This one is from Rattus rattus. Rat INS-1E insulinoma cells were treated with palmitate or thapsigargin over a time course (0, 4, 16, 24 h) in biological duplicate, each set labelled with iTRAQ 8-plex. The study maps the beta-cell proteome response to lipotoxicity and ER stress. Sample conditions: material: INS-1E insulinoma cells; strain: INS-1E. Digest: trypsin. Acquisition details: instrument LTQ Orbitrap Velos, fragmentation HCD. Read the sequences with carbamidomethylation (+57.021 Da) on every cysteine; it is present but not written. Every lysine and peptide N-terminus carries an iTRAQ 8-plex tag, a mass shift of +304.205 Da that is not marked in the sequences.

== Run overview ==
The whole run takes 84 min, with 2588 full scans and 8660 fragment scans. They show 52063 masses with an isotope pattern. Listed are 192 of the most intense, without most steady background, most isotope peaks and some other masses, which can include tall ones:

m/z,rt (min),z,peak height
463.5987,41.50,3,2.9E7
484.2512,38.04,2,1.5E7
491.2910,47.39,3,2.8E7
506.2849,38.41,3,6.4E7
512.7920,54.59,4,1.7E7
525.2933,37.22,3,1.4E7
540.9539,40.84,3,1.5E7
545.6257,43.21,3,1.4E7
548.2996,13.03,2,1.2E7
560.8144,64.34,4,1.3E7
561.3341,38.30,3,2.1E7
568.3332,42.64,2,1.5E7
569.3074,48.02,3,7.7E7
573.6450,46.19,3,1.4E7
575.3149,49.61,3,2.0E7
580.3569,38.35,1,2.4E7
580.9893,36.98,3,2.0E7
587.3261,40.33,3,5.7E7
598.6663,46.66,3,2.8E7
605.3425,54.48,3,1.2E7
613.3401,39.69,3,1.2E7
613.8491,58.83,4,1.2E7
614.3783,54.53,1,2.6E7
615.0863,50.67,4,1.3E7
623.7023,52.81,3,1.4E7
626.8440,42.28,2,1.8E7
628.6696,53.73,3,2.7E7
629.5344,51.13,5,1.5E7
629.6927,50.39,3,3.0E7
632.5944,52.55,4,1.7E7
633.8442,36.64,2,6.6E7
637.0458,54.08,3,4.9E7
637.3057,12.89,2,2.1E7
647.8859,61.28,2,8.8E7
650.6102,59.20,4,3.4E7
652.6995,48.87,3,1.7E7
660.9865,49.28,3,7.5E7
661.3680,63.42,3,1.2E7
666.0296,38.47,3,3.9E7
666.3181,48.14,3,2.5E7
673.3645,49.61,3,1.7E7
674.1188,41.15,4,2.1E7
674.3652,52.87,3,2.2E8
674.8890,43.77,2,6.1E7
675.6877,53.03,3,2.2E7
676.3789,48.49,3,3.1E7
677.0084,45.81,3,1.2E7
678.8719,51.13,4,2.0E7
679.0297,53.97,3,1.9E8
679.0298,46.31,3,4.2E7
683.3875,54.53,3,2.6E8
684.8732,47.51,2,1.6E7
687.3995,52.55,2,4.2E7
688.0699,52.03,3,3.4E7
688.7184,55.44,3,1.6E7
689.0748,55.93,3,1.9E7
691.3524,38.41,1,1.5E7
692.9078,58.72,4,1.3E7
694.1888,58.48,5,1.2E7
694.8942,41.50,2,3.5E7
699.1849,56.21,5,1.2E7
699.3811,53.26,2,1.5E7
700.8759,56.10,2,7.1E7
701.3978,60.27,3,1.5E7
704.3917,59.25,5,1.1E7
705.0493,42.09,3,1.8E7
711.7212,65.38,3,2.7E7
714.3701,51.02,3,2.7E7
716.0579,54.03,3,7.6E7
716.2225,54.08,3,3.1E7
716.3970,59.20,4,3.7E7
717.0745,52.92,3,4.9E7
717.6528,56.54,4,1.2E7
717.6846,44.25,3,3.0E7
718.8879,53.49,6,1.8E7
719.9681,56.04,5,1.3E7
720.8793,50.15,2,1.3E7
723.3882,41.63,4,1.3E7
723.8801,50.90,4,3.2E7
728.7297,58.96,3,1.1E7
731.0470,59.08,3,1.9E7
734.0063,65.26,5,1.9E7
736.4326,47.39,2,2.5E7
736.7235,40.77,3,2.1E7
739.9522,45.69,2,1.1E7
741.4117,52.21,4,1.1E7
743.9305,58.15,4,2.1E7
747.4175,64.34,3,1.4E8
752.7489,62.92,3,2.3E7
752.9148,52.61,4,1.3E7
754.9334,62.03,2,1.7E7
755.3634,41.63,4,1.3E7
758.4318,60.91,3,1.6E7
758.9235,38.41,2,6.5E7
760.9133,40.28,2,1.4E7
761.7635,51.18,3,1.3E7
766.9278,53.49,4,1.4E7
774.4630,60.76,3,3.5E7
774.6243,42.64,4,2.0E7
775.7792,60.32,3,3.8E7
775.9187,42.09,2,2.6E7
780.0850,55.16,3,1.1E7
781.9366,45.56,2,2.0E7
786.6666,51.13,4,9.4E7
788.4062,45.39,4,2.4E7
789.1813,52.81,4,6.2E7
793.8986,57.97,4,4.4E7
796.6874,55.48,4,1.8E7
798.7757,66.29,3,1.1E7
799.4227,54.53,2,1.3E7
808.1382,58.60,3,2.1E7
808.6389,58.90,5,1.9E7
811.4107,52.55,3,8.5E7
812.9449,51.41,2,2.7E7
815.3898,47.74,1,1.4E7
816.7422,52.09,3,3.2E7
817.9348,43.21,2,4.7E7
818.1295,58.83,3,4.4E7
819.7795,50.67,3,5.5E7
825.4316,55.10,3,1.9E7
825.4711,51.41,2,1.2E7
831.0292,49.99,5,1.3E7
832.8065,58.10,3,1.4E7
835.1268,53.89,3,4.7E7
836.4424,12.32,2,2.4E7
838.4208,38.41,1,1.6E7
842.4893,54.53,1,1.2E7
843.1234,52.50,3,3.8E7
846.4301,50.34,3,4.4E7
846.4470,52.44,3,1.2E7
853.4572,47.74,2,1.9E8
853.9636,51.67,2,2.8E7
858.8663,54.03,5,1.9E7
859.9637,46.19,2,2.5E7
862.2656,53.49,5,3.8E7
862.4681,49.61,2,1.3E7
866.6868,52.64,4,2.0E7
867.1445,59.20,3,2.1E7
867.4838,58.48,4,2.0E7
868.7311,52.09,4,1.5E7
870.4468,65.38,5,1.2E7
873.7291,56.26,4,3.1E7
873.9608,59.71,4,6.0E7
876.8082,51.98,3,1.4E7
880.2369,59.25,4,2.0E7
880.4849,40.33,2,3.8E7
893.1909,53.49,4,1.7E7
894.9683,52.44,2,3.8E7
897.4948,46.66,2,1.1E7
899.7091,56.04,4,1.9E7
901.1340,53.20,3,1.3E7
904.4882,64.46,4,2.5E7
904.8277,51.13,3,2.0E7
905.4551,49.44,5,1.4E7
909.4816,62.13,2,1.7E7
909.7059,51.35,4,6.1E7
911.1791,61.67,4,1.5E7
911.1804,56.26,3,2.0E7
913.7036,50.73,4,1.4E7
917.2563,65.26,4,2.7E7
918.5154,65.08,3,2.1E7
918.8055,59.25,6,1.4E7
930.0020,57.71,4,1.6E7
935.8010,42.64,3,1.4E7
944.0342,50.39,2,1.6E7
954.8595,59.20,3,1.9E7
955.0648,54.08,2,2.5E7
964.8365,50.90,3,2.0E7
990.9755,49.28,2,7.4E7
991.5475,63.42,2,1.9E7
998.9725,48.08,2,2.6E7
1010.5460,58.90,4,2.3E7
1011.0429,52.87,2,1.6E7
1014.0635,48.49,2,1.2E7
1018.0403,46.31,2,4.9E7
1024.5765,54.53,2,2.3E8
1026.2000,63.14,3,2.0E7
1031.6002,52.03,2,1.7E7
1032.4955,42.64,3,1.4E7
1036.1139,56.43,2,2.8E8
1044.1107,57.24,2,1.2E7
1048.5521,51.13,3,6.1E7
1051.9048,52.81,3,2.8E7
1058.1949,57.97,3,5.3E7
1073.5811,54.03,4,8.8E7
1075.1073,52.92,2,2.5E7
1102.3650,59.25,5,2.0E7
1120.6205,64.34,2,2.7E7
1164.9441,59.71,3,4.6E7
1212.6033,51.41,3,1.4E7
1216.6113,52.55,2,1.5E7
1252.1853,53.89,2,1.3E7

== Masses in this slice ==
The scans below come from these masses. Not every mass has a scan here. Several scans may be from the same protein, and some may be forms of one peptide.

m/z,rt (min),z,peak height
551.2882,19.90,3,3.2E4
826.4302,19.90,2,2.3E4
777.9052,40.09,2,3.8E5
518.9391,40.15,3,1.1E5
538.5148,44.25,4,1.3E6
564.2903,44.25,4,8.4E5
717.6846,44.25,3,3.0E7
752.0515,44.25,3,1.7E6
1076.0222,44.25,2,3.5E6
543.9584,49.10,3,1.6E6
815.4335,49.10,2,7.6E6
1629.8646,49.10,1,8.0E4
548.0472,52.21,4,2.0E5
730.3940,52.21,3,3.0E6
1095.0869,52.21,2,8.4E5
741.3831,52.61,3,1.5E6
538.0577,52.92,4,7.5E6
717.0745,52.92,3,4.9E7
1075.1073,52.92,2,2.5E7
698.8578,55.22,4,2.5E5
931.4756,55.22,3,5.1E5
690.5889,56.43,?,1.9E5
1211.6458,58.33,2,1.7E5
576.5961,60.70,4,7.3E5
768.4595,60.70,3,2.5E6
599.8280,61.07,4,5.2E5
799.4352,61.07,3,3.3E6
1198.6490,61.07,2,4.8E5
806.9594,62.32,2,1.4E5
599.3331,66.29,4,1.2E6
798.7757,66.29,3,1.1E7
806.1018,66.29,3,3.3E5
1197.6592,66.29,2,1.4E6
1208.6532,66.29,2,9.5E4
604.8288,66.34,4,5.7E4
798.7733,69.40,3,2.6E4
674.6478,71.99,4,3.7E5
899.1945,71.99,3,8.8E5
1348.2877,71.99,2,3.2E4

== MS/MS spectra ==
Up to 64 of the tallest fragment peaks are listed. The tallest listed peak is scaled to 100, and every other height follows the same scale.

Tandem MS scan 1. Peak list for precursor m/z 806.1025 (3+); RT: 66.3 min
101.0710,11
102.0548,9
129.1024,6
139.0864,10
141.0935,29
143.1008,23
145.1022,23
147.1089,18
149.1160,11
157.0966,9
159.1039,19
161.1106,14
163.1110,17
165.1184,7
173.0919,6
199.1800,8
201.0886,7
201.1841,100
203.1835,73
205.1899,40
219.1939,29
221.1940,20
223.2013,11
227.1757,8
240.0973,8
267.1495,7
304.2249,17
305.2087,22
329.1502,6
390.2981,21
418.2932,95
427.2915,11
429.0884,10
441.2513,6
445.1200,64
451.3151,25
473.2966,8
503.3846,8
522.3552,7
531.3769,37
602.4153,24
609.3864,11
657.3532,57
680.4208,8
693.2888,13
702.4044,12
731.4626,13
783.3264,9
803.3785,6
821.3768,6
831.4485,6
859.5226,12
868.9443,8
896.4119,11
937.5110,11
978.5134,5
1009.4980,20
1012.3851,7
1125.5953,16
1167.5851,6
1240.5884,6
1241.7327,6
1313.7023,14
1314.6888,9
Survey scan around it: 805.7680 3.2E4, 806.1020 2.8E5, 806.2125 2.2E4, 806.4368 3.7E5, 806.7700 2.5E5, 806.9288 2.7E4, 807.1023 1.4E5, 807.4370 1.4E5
Plausible peptides:
1) LLAEQLGFDFFEASAK with a sodium ion in place of a proton (+21.982 Da) (unlocalised): 90%
Protein: Ras-related protein Rab-3B (Rab3b, Q63941, Rattus norvegicus)
Fragment ions: 101.0710: imm. Q | 102.0548: imm. E | 305.2087: tag ion | 329.1502: internal AEQ | 390.2981: a1 | 418.2932: b1 | 451.3151: y1 | 503.3846: a2 | 522.3552: y2 | 531.3769: b2 | 602.4153: b3 | 609.3864: y3 | 680.4208: y4 | 731.4626: b4 | 831.4485: y5 | 859.5226: b5 | 978.5134: y6 | 1125.5953: y7 | 1240.5884: y8

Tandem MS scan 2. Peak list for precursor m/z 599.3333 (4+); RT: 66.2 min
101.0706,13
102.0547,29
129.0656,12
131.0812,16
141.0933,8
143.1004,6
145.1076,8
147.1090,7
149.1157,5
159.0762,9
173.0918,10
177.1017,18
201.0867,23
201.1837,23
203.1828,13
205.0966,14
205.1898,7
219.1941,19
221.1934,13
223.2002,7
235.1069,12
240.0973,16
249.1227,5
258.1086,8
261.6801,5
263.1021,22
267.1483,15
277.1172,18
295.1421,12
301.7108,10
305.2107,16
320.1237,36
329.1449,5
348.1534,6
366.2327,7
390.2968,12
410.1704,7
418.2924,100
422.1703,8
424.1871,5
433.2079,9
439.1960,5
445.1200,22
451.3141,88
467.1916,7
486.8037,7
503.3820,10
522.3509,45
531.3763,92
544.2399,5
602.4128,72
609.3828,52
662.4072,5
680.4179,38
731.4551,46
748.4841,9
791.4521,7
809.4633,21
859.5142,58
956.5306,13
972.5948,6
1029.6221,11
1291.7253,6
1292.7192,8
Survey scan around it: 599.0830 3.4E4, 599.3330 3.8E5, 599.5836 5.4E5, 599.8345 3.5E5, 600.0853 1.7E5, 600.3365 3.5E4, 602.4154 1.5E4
Compared with scan 1, the neutral mass is about 21.98 Da lighter. Shared peaks include that scan's b2, b3, b4, b5, y1, y2, y3 and y4. Moved by the same mass: that scan's y5 to 809.4633, y6 to 956.5306.
Plausible peptides:
1) LLAEQLGFDFFEASAK: 99%
Protein: Ras-related protein Rab-3B (Rab3b, Q63941, Rattus norvegicus)
Fragment ions: 101.0706: imm. Q | 102.0547: imm. E | 131.0812: internal AS-28 | 159.0762: internal AS | 173.0918: internal AE-28 | 177.1017: internal GF-28 | 201.0867: internal AE | 205.0966: internal GF | 235.1069: internal FD-28 | 240.0973: internal EQ-18 | 249.1227: internal FE-28 | 258.1086: internal EQ | 261.6801: y2^2+ | 263.1021: internal FD | 267.1483: internal FF-28 | 277.1172: internal FE | 295.1421: internal FF | 305.2107: tag ion | 320.1237: internal GFD | 329.1449: internal AEQ | 348.1534: internal FEA | 390.2968: a1 | 410.1704: internal FDF | 418.2924: b1 | 424.1871: internal FFE | 433.2079: internal LGFD | 451.3141: y1 | 467.1916: internal GFDF | 503.3820: a2 | 522.3509: y2 | 531.3763: b2 | 602.4128: b3 | 609.3828: y3 | 662.4072: y4-18 | 680.4179: y4 | 731.4551: b4 | 791.4521: y5-18 | 809.4633: y5 | 859.5142: b5 | 956.5306: y6 | 972.5948: b6 | 1029.6221: b7 | 1291.7253: b9 | 1292.7192: b9 iso1

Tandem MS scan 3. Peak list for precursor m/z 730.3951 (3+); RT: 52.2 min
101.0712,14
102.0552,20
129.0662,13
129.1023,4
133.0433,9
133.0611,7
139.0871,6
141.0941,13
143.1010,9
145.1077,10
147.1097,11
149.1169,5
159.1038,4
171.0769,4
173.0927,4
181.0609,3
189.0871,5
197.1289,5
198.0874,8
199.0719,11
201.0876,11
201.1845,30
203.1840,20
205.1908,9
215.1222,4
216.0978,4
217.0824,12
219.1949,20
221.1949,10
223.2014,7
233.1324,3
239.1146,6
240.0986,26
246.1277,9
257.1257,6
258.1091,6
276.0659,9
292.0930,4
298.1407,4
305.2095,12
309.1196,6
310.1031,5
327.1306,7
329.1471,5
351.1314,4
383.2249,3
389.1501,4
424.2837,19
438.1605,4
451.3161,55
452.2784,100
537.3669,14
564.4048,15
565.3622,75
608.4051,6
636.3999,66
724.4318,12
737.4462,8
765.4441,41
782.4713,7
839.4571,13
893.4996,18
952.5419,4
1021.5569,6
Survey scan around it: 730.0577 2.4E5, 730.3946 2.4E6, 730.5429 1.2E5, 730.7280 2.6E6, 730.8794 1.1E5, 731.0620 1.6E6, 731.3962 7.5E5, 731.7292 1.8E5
Plausible peptides:
1) FLAEQQSEIDCLK: 99%
Protein: Nucleoprotein TPR (Tpr, F1MA98, Rattus norvegicus)
Fragment ions: 101.0712: imm. Q | 102.0552: imm. E | 133.0433: imm. C(cam) | 173.0927: internal AE-28 | 189.0871: internal SE-28 | 198.0874: internal QS-18 | 199.0719: internal SE-18 | 201.0876: internal AE | 216.0978: internal QS | 217.0824: internal SE | 240.0986: internal EQ-18 | 257.1257: internal QQ | 258.1091: internal EQ | 276.0659: internal DC | 305.2095: tag ion | 329.1471: internal AEQ | 389.1501: internal IDC | 424.2837: a1 | 451.3161: y1 | 452.2784: b1 | 537.3669: a2 | 564.4048: y2 | 565.3622: b2 | 608.4051: a3 | 636.3999: b3 | 724.4318: y3 | 737.4462: a4 | 765.4441: b4 | 839.4571: y4 | 893.4996: b5 | 952.5419: y5 | 1021.5569: b6

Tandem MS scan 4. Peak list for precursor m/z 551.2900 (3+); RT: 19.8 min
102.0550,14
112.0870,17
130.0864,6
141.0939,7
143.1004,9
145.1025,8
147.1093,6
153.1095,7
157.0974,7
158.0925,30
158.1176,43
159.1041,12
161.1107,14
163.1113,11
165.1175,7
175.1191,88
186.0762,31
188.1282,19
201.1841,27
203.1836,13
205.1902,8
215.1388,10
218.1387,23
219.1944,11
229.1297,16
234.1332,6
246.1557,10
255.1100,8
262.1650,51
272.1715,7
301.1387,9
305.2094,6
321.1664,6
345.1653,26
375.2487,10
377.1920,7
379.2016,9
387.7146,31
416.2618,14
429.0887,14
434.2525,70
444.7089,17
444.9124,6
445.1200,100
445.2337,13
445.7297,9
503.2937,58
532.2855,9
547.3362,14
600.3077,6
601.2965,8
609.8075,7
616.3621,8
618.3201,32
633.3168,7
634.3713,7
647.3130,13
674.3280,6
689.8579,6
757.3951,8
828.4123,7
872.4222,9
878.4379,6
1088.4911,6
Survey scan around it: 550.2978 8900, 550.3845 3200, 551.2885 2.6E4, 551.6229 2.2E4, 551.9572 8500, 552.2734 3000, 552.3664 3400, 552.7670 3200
Plausible peptides:
1) ELSEDRDSGIAR: 99%
Protein: Folliculin interacting protein 1 (Fnip1, A0A8I6A2V5, Rattus norvegicus)
Fragment ions: 102.0550: imm. E | 112.0870: imm. R-17 | 158.0925: y1-17 | 175.1191: y1 | 229.1297: y2-17 | 246.1557: y2 | 305.2094: tag ion | 379.2016: y7-17^2+ | 387.7146: y7^2+ | 416.2618: y4 | 434.2525: b1 | 503.2937: y5 | 547.3362: b2 | 600.3077: y6-18 | 601.2965: y6-17 | 609.8075: y11^2+ | 616.3621: b3-18 | 618.3201: y6 | 634.3713: b3 | 647.3130: b9^2+ | 757.3951: y7-17 | 872.4222: y8-17 | 878.4379: b5 | 1088.4911: y10-17

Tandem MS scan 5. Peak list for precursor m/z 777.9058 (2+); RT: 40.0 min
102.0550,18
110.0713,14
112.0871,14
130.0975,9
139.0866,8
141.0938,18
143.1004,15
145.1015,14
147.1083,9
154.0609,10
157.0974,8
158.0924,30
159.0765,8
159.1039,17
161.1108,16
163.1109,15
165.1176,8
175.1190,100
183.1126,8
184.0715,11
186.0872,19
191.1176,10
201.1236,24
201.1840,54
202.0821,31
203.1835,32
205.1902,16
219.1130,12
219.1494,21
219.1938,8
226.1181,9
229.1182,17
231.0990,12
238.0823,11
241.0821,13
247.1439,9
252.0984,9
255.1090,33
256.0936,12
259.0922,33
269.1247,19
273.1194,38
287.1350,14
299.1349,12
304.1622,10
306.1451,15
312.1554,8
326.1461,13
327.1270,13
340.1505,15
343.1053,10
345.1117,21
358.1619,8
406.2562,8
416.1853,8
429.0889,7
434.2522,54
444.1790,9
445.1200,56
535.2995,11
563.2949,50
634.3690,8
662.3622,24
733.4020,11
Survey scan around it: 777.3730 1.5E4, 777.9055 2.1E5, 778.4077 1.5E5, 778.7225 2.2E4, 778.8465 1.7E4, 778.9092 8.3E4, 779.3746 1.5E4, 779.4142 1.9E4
Plausible peptides:
1) EQ[Deamidated]VANSAFVER: 99%
Protein: Heat shock protein HSP 90-beta (Hsp90ab1, P34058, Rattus norvegicus)
Fragment ions: 102.0550: imm. E | 112.0871: imm. R-17 | 158.0924: y1-17 | 175.1190: y1 | 255.1090: internal ANS-18 | 273.1194: internal ANS | 287.1350: y2-17 | 304.1622: y2 | 306.1451: internal SAF | 406.2562: a1 | 434.2522: b1 | 535.2995: a2 | 563.2949: b2 | 634.3690: a3 | 662.3622: b3 | 733.4020: b4

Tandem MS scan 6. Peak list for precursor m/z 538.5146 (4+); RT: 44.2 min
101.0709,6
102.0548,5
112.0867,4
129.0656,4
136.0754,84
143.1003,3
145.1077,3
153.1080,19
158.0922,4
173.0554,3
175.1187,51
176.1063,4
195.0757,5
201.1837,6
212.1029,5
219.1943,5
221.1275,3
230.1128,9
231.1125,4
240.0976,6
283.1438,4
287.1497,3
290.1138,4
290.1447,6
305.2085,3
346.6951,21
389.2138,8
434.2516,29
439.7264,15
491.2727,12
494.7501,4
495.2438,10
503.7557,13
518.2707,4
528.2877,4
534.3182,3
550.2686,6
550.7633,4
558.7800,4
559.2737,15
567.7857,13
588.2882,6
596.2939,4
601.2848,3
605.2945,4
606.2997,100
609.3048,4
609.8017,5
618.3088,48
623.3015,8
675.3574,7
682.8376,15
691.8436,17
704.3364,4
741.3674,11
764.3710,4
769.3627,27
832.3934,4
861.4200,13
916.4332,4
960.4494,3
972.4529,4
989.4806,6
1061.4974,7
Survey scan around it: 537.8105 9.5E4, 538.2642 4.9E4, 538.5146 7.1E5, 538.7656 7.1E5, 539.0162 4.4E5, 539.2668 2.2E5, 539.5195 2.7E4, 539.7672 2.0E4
Plausible peptides:
1) EGDYFTQQGEFRVDR: 99%
Protein: dolichyl-diphosphooligosaccharide--protein glycotransferase (Stt3b, A0ABK0L9F4, Rattus norvegicus)
Fragment ions: 101.0709: imm. Q | 102.0548: imm. E | 112.0867: imm. R-17 | 136.0754: imm. Y | 158.0922: y1-17 | 173.0554: internal GD | 175.1187: y1 | 212.1029: internal TQ-18 | 230.1128: internal TQ | 290.1447: y2 | 305.2085: tag ion | 346.6951: y5^2+ | 389.2138: y3 | 434.2516: b1 | 439.7264: y7^2+ | 491.2727: b2 | 494.7501: y8-18^2+ | 495.2438: y8-17^2+ | 503.7557: y8^2+ | 518.2707: internal FRVD | 528.2877: y4-17 | 558.7800: y9-18^2+ | 559.2737: y9-17^2+ | 567.7857: y9^2+ | 588.2882: b3-18 | 606.2997: b3 | 609.3048: y10-18^2+ | 609.8017: y10-18^2+ iso1 | 618.3088: y10^2+ | 675.3574: y5-17 | 682.8376: y11-18^2+ | 691.8436: y11^2+ | 741.3674: a4 | 764.3710: y12-18^2+ | 769.3627: b4 | 861.4200: y7-17 | 916.4332: b5 | 989.4806: y8-17

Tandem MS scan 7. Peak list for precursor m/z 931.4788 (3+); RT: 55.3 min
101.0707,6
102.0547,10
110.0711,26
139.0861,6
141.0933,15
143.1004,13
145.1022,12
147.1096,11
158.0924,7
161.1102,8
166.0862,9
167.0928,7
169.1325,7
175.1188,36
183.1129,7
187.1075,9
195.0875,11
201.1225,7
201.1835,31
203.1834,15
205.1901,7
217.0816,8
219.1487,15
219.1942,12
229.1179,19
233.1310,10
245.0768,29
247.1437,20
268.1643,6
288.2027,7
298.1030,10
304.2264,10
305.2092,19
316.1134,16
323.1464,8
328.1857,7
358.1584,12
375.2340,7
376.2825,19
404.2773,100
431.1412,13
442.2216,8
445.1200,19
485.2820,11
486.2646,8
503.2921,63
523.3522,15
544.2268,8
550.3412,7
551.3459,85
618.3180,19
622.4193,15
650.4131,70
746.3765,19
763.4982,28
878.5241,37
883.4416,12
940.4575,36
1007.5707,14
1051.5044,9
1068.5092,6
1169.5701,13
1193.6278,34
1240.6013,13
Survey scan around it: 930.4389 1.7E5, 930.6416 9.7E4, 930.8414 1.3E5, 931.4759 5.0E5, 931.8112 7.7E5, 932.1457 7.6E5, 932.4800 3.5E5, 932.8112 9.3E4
Plausible peptides:
1) VFVLDEADVM[Oxidation]IATQGHQDQSIR: 99%
Protein: RNA helicase (Ddx19b, A0A8I6GAE6, Rattus norvegicus)
Fragment ions: 101.0707: imm. Q | 102.0547: imm. E | 110.0711: imm. H | 158.0924: y1-17 | 167.0928: internal GH-28 | 175.1188: y1 | 183.1129: internal SI-18 | 195.0875: internal GH | 201.1225: internal SI | 217.0816: internal DE-28 | 219.1487: internal FV-28 | 229.1179: internal LD | 245.0768: internal DE | 247.1437: internal FV | 288.2027: y2 | 298.1030: internal DEA-18 | 305.2092: tag ion | 316.1134: internal DEA | 323.1464: internal QGH | 328.1857: internal VLD | 358.1584: internal LDE | 375.2340: y3 | 376.2825: a1 | 404.2773: b1 | 431.1412: internal DEAD | 442.2216: y7^2+ | 485.2820: y4-18 | 486.2646: y4-17 | 503.2921: y4 | 523.3522: a2 | 551.3459: b2 | 618.3180: y5 | 622.4193: a3 | 650.4131: b3 | 746.3765: y6 | 763.4982: b4 | 878.5241: b5 | 883.4416: y7 | 940.4575: y8 | 1007.5707: b6 | 1068.5092: y9 | 1169.5701: y10 | 1193.6278: b8 | 1240.6013: y11

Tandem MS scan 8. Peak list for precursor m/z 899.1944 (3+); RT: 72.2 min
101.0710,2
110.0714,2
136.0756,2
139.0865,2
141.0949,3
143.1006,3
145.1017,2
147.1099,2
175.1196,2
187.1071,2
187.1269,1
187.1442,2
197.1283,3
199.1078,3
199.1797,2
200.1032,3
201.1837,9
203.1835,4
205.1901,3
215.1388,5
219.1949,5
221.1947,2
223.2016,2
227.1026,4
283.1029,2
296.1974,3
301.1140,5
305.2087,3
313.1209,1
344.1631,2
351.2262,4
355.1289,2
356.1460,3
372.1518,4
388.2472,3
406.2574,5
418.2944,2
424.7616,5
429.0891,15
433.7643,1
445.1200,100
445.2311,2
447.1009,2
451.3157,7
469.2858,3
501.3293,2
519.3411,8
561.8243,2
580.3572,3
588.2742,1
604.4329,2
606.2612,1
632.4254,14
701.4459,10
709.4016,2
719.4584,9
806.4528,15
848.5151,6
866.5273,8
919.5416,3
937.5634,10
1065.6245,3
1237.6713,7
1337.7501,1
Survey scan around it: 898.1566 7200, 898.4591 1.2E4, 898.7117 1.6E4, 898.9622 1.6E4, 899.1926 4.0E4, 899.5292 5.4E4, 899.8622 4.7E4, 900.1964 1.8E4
Plausible peptides:
1) TLLSFAQGDVLTLLIPEEK: 99%
Protein: BAR/IMD domain-containing adapter protein 2-like 1 (Baiap2l1, Q3KR97, Rattus norvegicus)
Fragment ions: 101.0710: imm. Q | 301.1140: internal QGD | 305.2087: tag ion | 356.1460: internal PEE | 372.1518: internal AQGD | 406.2574: b1 | 451.3157: y1 | 501.3293: b2-18 | 519.3411: b2 | 580.3572: y2 | 604.4329: a3 | 632.4254: b3 | 701.4459: b4-18 | 709.4016: y3 | 719.4584: b4 | 806.4528: y4 | 848.5151: b5-18 | 866.5273: b5 | 919.5416: y5 | 937.5634: b6 | 1065.6245: b7 | 1237.6713: b9

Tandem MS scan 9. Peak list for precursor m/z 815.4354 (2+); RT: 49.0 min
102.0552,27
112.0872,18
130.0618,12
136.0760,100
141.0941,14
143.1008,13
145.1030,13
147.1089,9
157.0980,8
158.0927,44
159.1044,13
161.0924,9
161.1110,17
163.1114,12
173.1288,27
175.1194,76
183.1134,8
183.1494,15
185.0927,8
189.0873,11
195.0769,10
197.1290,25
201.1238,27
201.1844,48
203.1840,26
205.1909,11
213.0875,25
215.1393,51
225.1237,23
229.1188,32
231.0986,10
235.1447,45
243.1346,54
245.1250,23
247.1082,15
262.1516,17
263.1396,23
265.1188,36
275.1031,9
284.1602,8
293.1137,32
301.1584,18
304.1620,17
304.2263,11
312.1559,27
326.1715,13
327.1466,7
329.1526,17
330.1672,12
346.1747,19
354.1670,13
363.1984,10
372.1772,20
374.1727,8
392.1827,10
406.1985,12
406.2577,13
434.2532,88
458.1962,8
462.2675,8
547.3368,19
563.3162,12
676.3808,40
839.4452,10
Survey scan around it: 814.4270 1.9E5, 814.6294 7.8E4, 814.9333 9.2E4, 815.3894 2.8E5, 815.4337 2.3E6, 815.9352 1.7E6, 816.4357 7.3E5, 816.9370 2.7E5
Plausible peptides:
1) EIEYVETVTSR: 99%
Protein: BAR/IMD domain-containing adapter protein 2-like 1 (Baiap2l1, Q3KR97, Rattus norvegicus)
Fragment ions: 102.0552: imm. E | 112.0872: imm. R-17 | 136.0760: imm. Y | 158.0927: y1-17 | 175.1194: y1 | 245.1250: y2-17 | 262.1516: y2 | 312.1559: internal VET-18 | 330.1672: internal VET | 346.1747: y3-17 | 363.1984: y3 | 374.1727: internal EYV-18 | 392.1827: internal EYV | 406.1985: internal IEY | 406.2577: a1 | 434.2532: b1 | 462.2675: y4 | 547.3368: b2 | 563.3162: y5 | 676.3808: b3 | 839.4452: b4

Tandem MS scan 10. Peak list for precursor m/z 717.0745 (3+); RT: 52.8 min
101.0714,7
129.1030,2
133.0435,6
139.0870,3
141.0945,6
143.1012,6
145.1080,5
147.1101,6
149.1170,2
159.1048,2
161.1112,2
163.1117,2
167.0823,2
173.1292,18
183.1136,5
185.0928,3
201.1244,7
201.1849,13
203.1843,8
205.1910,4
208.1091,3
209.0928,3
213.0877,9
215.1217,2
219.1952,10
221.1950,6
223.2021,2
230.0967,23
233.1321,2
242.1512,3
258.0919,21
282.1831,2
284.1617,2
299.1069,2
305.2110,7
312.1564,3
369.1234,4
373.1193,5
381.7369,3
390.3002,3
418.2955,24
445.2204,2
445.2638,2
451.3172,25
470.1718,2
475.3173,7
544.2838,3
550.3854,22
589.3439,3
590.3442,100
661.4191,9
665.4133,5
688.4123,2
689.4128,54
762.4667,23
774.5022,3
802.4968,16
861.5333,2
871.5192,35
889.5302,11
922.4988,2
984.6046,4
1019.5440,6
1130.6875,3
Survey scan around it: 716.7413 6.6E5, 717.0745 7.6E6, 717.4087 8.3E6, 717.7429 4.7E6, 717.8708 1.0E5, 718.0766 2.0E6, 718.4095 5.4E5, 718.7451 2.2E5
Plausible peptides:
1) LGDVISIQPCPDVK: 99%
Protein: Transitional endoplasmic reticulum ATPase (Vcp, P46462, Rattus norvegicus)
Fragment ions: 101.0714: imm. Q | 133.0435: imm. C(cam) | 173.1292: internal IS-28 | 183.1136: internal IS-18 | 185.0928: internal PD-28 | 201.1244: internal IS | 213.0877: internal PD | 230.0967: internal PC-28 | 242.1512: internal IQ | 258.0919: internal PC | 305.2110: tag ion | 312.1564: internal PDV | 373.1193: internal CPD | 381.7369: y4^2+ | 390.3002: a1 | 418.2955: b1 | 451.3172: y1 | 470.1718: internal PCPD | 475.3173: b2 | 550.3854: y2 | 590.3442: b3 | 661.4191: a4 | 665.4133: y3 | 689.4128: b4 | 762.4667: y4 | 774.5022: a5 | 802.4968: b5 | 861.5333: a6 | 871.5192: b6-18 | 889.5302: b6 | 922.4988: y5 | 984.6046: b7-18 | 1019.5440: y6

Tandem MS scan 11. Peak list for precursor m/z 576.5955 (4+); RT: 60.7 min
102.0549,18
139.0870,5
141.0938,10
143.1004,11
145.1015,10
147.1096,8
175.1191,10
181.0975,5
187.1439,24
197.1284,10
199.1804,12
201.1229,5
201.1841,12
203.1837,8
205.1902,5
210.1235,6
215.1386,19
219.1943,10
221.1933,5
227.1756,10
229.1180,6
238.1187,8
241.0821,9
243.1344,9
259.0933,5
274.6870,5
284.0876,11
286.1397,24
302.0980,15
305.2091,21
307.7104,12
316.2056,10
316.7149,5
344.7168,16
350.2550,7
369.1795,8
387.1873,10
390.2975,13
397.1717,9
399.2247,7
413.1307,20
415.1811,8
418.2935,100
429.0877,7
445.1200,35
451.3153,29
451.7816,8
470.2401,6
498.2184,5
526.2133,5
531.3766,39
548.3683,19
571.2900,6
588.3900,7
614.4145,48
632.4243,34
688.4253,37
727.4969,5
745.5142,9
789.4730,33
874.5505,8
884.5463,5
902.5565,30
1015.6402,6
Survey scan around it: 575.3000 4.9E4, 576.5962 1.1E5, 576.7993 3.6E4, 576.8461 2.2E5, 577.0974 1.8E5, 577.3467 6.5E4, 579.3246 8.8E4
Plausible peptides:
1) IITLEEGDLILTGT[Dehydrated]PK: 90%
Protein: Oxaloacetate tautomerase FAHD1, mitochondrial (Fahd1, Q6AYQ8, Rattus norvegicus)
Fragment ions: 102.0549: imm. E | 181.0975: internal T[Dehydrated]P | 187.1439: internal IT-28 | 197.1284: internal IT-18 | 199.1804: internal LI-28 | 201.1229: internal DL-28 | 215.1386: internal IT | 227.1756: internal LI | 229.1180: internal DL | 238.1187: internal GT[Dehydrated]P | 241.0821: internal EE-18 | 243.1344: internal LE | 259.0933: internal EE | 274.6870: y2^2+ | 284.0876: internal EGD-18 | 286.1397: internal GDL | 302.0980: internal EGD | 305.2091: tag ion | 316.2056: y3^2+ | 344.7168: y4^2+ | 390.2975: a1 | 399.2247: internal GDLI | 415.1811: internal EGDL | 418.2935: b1 | 451.3153: y1 | 451.7816: y6^2+ | 531.3766: b2 | 548.3683: y2 | 614.4145: b3-18 | 632.4243: b3 | 688.4253: y4 | 727.4969: b4-18 | 745.5142: b4 | 789.4730: y5 | 874.5505: b5 | 884.5463: y6-18 | 902.5565: y6 | 1015.6402: y7

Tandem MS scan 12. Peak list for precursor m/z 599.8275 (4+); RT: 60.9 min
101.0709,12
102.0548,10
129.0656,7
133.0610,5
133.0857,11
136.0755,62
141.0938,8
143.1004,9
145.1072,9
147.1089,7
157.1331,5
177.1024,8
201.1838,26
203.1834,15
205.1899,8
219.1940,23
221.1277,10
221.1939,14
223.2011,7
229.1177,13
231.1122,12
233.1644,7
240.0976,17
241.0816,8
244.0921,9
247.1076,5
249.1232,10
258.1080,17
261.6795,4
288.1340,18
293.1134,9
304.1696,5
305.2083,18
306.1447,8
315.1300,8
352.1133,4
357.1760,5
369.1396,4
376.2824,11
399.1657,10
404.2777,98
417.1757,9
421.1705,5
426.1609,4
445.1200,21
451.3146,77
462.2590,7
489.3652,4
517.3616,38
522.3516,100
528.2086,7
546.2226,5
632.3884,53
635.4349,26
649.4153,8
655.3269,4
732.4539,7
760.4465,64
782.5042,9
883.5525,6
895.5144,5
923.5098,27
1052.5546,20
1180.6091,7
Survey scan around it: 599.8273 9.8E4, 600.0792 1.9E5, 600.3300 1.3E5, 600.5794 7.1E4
Plausible peptides:
1) VLDQYEQEGFTFLAK: 99%
Protein: Ubiquitin-like modifier-activating enzyme ATG7 (Atg7, Q641Y5, Rattus norvegicus)
Fragment ions: 101.0709: imm. Q | 102.0548: imm. E | 136.0755: imm. Y | 221.1277: internal FT-28 | 229.1177: internal LD | 231.1122: internal FT-18 | 240.0976: internal EQ-18 | 244.0921: internal DQ | 249.1232: internal FT | 258.1080: internal EQ | 261.6795: y2^2+ | 288.1340: internal GFT-18 | 293.1134: internal YE | 305.2083: tag ion | 306.1447: internal GFT | 315.1300: internal QEG | 357.1760: internal LDQ | 376.2824: a1 | 404.2777: b1 | 421.1705: internal QYE | 451.3146: y1 | 489.3652: a2 | 517.3616: b2 | 522.3516: y2 | 632.3884: b3 | 635.4349: y3 | 732.4539: a4 | 760.4465: b4 | 782.5042: y4 | 883.5525: y5 | 895.5144: a5 | 923.5098: b5 | 1052.5546: b6 | 1180.6091: b7

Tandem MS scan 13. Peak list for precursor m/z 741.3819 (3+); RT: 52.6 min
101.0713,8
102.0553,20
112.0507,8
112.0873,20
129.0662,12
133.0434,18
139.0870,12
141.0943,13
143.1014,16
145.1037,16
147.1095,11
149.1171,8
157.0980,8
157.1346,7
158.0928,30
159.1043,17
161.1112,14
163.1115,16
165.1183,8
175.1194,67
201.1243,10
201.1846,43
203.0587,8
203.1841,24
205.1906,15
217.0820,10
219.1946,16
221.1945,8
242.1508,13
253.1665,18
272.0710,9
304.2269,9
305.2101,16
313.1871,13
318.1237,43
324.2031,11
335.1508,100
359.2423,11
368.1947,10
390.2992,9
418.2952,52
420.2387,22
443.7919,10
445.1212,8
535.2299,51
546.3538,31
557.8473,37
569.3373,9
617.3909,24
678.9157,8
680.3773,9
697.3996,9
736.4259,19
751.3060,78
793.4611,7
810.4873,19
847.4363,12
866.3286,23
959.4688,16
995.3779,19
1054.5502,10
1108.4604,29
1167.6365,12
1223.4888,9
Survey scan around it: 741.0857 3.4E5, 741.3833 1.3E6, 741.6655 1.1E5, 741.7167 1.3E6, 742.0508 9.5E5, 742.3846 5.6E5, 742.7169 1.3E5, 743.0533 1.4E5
Plausible peptides:
1) IQALRLDIEDSEAECR: 99%
Protein: Microtubule-actin cross-linking factor 1 (Macf1, D3ZHV2, Rattus norvegicus)
Fragment ions: 101.0713: imm. Q | 102.0553: imm. E | 112.0873: imm. R-17 | 133.0434: imm. C(cam) | 158.0928: y1-17 | 175.1194: y1 | 217.0820: internal SE | 305.2101: tag ion | 313.1871: internal QAL | 318.1237: y2-17 | 335.1508: y2 | 390.2992: a1 | 418.2952: b1 | 443.7919: b5^2+ | 535.2299: y4 | 546.3538: b2 | 557.8473: b7^2+ | 617.3909: b3 | 678.9157: b9^2+ | 736.4259: b10^2+ | 751.3060: y6 | 866.3286: y7 | 995.3779: y8 | 1108.4604: y9 | 1223.4888: y10

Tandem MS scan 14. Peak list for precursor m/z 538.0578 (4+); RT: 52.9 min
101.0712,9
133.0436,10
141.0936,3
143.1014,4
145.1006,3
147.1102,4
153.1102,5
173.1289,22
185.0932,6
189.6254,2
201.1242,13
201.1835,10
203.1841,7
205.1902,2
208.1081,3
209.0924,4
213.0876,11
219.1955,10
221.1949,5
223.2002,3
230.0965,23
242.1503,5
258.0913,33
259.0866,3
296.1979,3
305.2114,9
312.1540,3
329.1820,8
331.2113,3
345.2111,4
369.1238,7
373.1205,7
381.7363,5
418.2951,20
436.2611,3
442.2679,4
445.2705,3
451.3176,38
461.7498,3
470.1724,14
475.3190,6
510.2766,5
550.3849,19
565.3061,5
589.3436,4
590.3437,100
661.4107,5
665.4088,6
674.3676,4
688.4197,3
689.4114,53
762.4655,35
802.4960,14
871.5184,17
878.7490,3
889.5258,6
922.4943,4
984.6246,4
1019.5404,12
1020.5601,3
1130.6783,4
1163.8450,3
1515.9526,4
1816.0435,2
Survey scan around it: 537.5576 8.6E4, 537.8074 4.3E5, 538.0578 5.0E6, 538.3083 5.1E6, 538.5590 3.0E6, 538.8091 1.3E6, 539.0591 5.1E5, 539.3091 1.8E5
The same neutral mass as scan 10, in a different charge state and at about the same time. The peaks in common include scan 10's b6, y1, y2, y3, y4, y4^2+, y5 and y6.
Plausible peptides:
1) LGDVISIQPCPDVK: 99%
Protein: Transitional endoplasmic reticulum ATPase (Vcp, P46462, Rattus norvegicus)
Fragment ions: 101.0712: imm. Q | 133.0436: imm. C(cam) | 173.1289: internal IS-28 | 185.0932: internal PD-28 | 201.1242: internal IS | 213.0876: internal PD | 230.0965: internal PC-28 | 242.1503: internal IQ | 258.0913: internal PC | 305.2114: tag ion | 312.1540: internal PDV | 329.1820: internal SIQ | 373.1205: internal CPD | 381.7363: y4^2+ | 418.2951: b1 | 442.2679: internal ISIQ | 451.3176: y1 | 461.7498: y5^2+ | 470.1724: internal PCPD | 475.3190: b2 | 510.2766: y6^2+ | 550.3849: y2 | 565.3061: y7-18^2+ | 590.3437: b3 | 661.4107: a4 | 665.4088: y3 | 674.3676: y9^2+ | 689.4114: b4 | 762.4655: y4 | 802.4960: b5 | 871.5184: b6-18 | 889.5258: b6 | 922.4943: y5 | 1019.5404: y6 | 1020.5601: y6 iso1 | 1130.6783: b8

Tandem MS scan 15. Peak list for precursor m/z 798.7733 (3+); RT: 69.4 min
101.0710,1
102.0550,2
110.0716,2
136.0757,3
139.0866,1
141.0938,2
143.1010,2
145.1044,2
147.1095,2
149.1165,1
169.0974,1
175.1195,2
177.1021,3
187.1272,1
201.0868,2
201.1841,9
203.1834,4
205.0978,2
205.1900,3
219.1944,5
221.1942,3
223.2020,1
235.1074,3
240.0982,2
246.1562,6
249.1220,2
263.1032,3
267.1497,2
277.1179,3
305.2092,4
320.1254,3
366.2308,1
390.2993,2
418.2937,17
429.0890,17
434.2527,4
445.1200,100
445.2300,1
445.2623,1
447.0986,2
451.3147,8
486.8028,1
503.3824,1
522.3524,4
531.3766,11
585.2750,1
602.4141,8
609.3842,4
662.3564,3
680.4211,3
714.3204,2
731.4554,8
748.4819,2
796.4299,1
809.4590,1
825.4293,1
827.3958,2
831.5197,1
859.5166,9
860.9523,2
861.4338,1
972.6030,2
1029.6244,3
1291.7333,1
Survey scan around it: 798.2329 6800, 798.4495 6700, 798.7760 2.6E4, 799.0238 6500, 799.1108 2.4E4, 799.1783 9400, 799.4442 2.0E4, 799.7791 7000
The same neutral mass as scan 2, at another charge, but 3 min later. Shared peaks include scan 2's b5, b6, b7, y1, y2, y3, y4 and y5.
Plausible peptides:
1) LLAEQLGFDFFEASAK: 99%
Protein: Ras-related protein Rab-3B (Rab3b, Q63941, Rattus norvegicus)
Fragment ions: 101.0710: imm. Q | 102.0550: imm. E | 305.2092: tag ion | 320.1254: internal GFD | 390.2993: a1 | 418.2937: b1 | 451.3147: y1 | 503.3824: a2 | 522.3524: y2 | 531.3766: b2 | 602.4141: b3 | 609.3842: y3 | 680.4211: y4 | 731.4554: b4 | 809.4590: y5 | 831.5197: a5 | 859.5166: b5 | 972.6030: b6 | 1029.6244: b7

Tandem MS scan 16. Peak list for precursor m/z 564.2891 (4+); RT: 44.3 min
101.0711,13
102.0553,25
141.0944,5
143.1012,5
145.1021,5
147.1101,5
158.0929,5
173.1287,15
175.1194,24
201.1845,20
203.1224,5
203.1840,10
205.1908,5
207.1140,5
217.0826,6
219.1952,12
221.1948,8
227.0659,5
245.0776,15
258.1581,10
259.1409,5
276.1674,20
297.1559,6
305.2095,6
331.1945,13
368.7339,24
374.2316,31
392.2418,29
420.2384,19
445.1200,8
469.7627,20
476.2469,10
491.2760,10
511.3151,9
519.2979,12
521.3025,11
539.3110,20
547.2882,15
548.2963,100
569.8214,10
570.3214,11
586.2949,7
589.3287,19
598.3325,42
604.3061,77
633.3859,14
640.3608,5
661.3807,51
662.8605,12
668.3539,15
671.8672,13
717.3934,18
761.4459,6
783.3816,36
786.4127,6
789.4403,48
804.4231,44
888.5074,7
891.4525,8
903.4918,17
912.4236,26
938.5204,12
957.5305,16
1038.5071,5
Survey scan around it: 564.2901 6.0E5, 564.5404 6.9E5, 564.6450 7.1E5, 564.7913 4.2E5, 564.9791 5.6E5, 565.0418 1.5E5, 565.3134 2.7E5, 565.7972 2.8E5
Plausible peptides:
1) SFEDEFGTVSDKER: 99%
Protein: Crooked neck-like protein 1 (Crnkl1, P63155, Rattus norvegicus)
Fragment ions: 102.0553: imm. E | 158.0929: y1-17 | 175.1194: y1 | 305.2095: tag ion | 368.7339: y3^2+ | 392.2418: b1 | 469.7627: y5^2+ | 511.3151: a2 | 519.2979: y6^2+ | 521.3025: b2-18 | 539.3110: b2 | 569.8214: y7^2+ | 570.3214: y7^2+ iso1 | 589.3287: y8-18^2+ | 598.3325: y8^2+ | 640.3608: a3 | 662.8605: y9-18^2+ | 668.3539: b3 | 671.8672: y9^2+ | 783.3816: b4 | 912.4236: b5 | 938.5204: y5

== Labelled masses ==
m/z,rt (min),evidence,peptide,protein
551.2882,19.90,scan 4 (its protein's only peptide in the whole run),ELSEDRDSGIAR,Fnip1 (rests on one peptide)
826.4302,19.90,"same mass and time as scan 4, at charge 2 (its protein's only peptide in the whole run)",ELSEDRDSGIAR,Fnip1 (rests on one peptide)
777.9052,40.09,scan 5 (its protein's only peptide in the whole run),EQ[Deamidated]VANSAFVER,Hsp90ab1 (rests on one peptide)
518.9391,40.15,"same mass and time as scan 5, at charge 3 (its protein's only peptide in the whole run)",EQ[Deamidated]VANSAFVER,Hsp90ab1 (rests on one peptide)
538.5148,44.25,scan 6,EGDYFTQQGEFRVDR,Stt3b
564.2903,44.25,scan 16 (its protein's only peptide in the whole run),SFEDEFGTVSDKER,Crnkl1 (rests on one peptide)
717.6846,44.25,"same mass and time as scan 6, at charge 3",EGDYFTQQGEFRVDR,Stt3b
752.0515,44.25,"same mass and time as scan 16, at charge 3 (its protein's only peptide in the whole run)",SFEDEFGTVSDKER,Crnkl1 (rests on one peptide)
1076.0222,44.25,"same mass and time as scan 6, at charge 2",EGDYFTQQGEFRVDR,Stt3b
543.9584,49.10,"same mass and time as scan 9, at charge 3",EIEYVETVTSR,Baiap2l1
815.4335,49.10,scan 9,EIEYVETVTSR,Baiap2l1
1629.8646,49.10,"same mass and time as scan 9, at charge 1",EIEYVETVTSR,Baiap2l1
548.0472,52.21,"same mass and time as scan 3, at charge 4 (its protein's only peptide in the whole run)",FLAEQQSEIDCLK,Tpr (rests on one peptide)
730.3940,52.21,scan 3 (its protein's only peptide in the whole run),FLAEQQSEIDCLK,Tpr (rests on one peptide)
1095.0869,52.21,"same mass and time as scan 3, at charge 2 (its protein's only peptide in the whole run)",FLAEQQSEIDCLK,Tpr (rests on one peptide)
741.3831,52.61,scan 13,IQALRLDIEDSEAECR,Macf1
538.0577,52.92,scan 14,LGDVISIQPCPDVK,Vcp
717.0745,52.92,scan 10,LGDVISIQPCPDVK,Vcp
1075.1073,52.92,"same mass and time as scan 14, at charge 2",LGDVISIQPCPDVK,Vcp
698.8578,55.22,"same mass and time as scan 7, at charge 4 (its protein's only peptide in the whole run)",VFVLDEADVM[Oxidation]IATQGHQDQSIR,Ddx19b (rests on one peptide)
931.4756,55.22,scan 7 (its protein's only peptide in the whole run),VFVLDEADVM[Oxidation]IATQGHQDQSIR,Ddx19b (rests on one peptide)
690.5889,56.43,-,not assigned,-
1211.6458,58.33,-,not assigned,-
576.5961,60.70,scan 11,IITLEEGDLILTGT[Dehydrated]PK,Fahd1
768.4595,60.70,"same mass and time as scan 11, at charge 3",IITLEEGDLILTGT[Dehydrated]PK,Fahd1
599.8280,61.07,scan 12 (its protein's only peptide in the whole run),VLDQYEQEGFTFLAK,Atg7 (rests on one peptide)
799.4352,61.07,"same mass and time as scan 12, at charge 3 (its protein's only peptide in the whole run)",VLDQYEQEGFTFLAK,Atg7 (rests on one peptide)
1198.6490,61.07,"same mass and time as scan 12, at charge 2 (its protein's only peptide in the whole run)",VLDQYEQEGFTFLAK,Atg7 (rests on one peptide)
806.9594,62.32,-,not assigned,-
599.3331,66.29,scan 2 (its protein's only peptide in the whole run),LLAEQLGFDFFEASAK,Rab3b (rests on one peptide)
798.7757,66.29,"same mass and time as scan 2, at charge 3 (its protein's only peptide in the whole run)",LLAEQLGFDFFEASAK,Rab3b (rests on one peptide)
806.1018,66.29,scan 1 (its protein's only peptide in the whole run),LLAEQLGFDFFEASAK with a sodium ion in place of a proton (+21.982 Da); the site is not settled,Rab3b (rests on one peptide)
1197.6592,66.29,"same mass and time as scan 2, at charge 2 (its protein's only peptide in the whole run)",LLAEQLGFDFFEASAK,Rab3b (rests on one peptide)
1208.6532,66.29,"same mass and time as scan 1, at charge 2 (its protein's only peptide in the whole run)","LLAEQLGFDFFEASAK and a sodium ion in place of a proton (+21.982 Da), position not fixed by the fragments",Rab3b (rests on one peptide)
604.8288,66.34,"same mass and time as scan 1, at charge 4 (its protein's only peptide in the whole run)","LLAEQLGFDFFEASAK and a sodium ion in place of a proton (+21.982 Da), position not fixed by the fragments",Rab3b (rests on one peptide)
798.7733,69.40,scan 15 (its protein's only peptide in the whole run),LLAEQLGFDFFEASAK,Rab3b (rests on one peptide)
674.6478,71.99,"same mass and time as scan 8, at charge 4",TLLSFAQGDVLTLLIPEEK,Baiap2l1
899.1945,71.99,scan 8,TLLSFAQGDVLTLLIPEEK,Baiap2l1
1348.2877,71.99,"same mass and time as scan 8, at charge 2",TLLSFAQGDVLTLLIPEEK,Baiap2l1

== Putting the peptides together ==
- Scans 8 and 9: 2 peptides of BAR/IMD domain-containing adapter protein 2-like 1 (Baiap2l1, Q3KR97, Rattus norvegicus). These scans cover residues 160-170 and 358-376 of its 516 residues.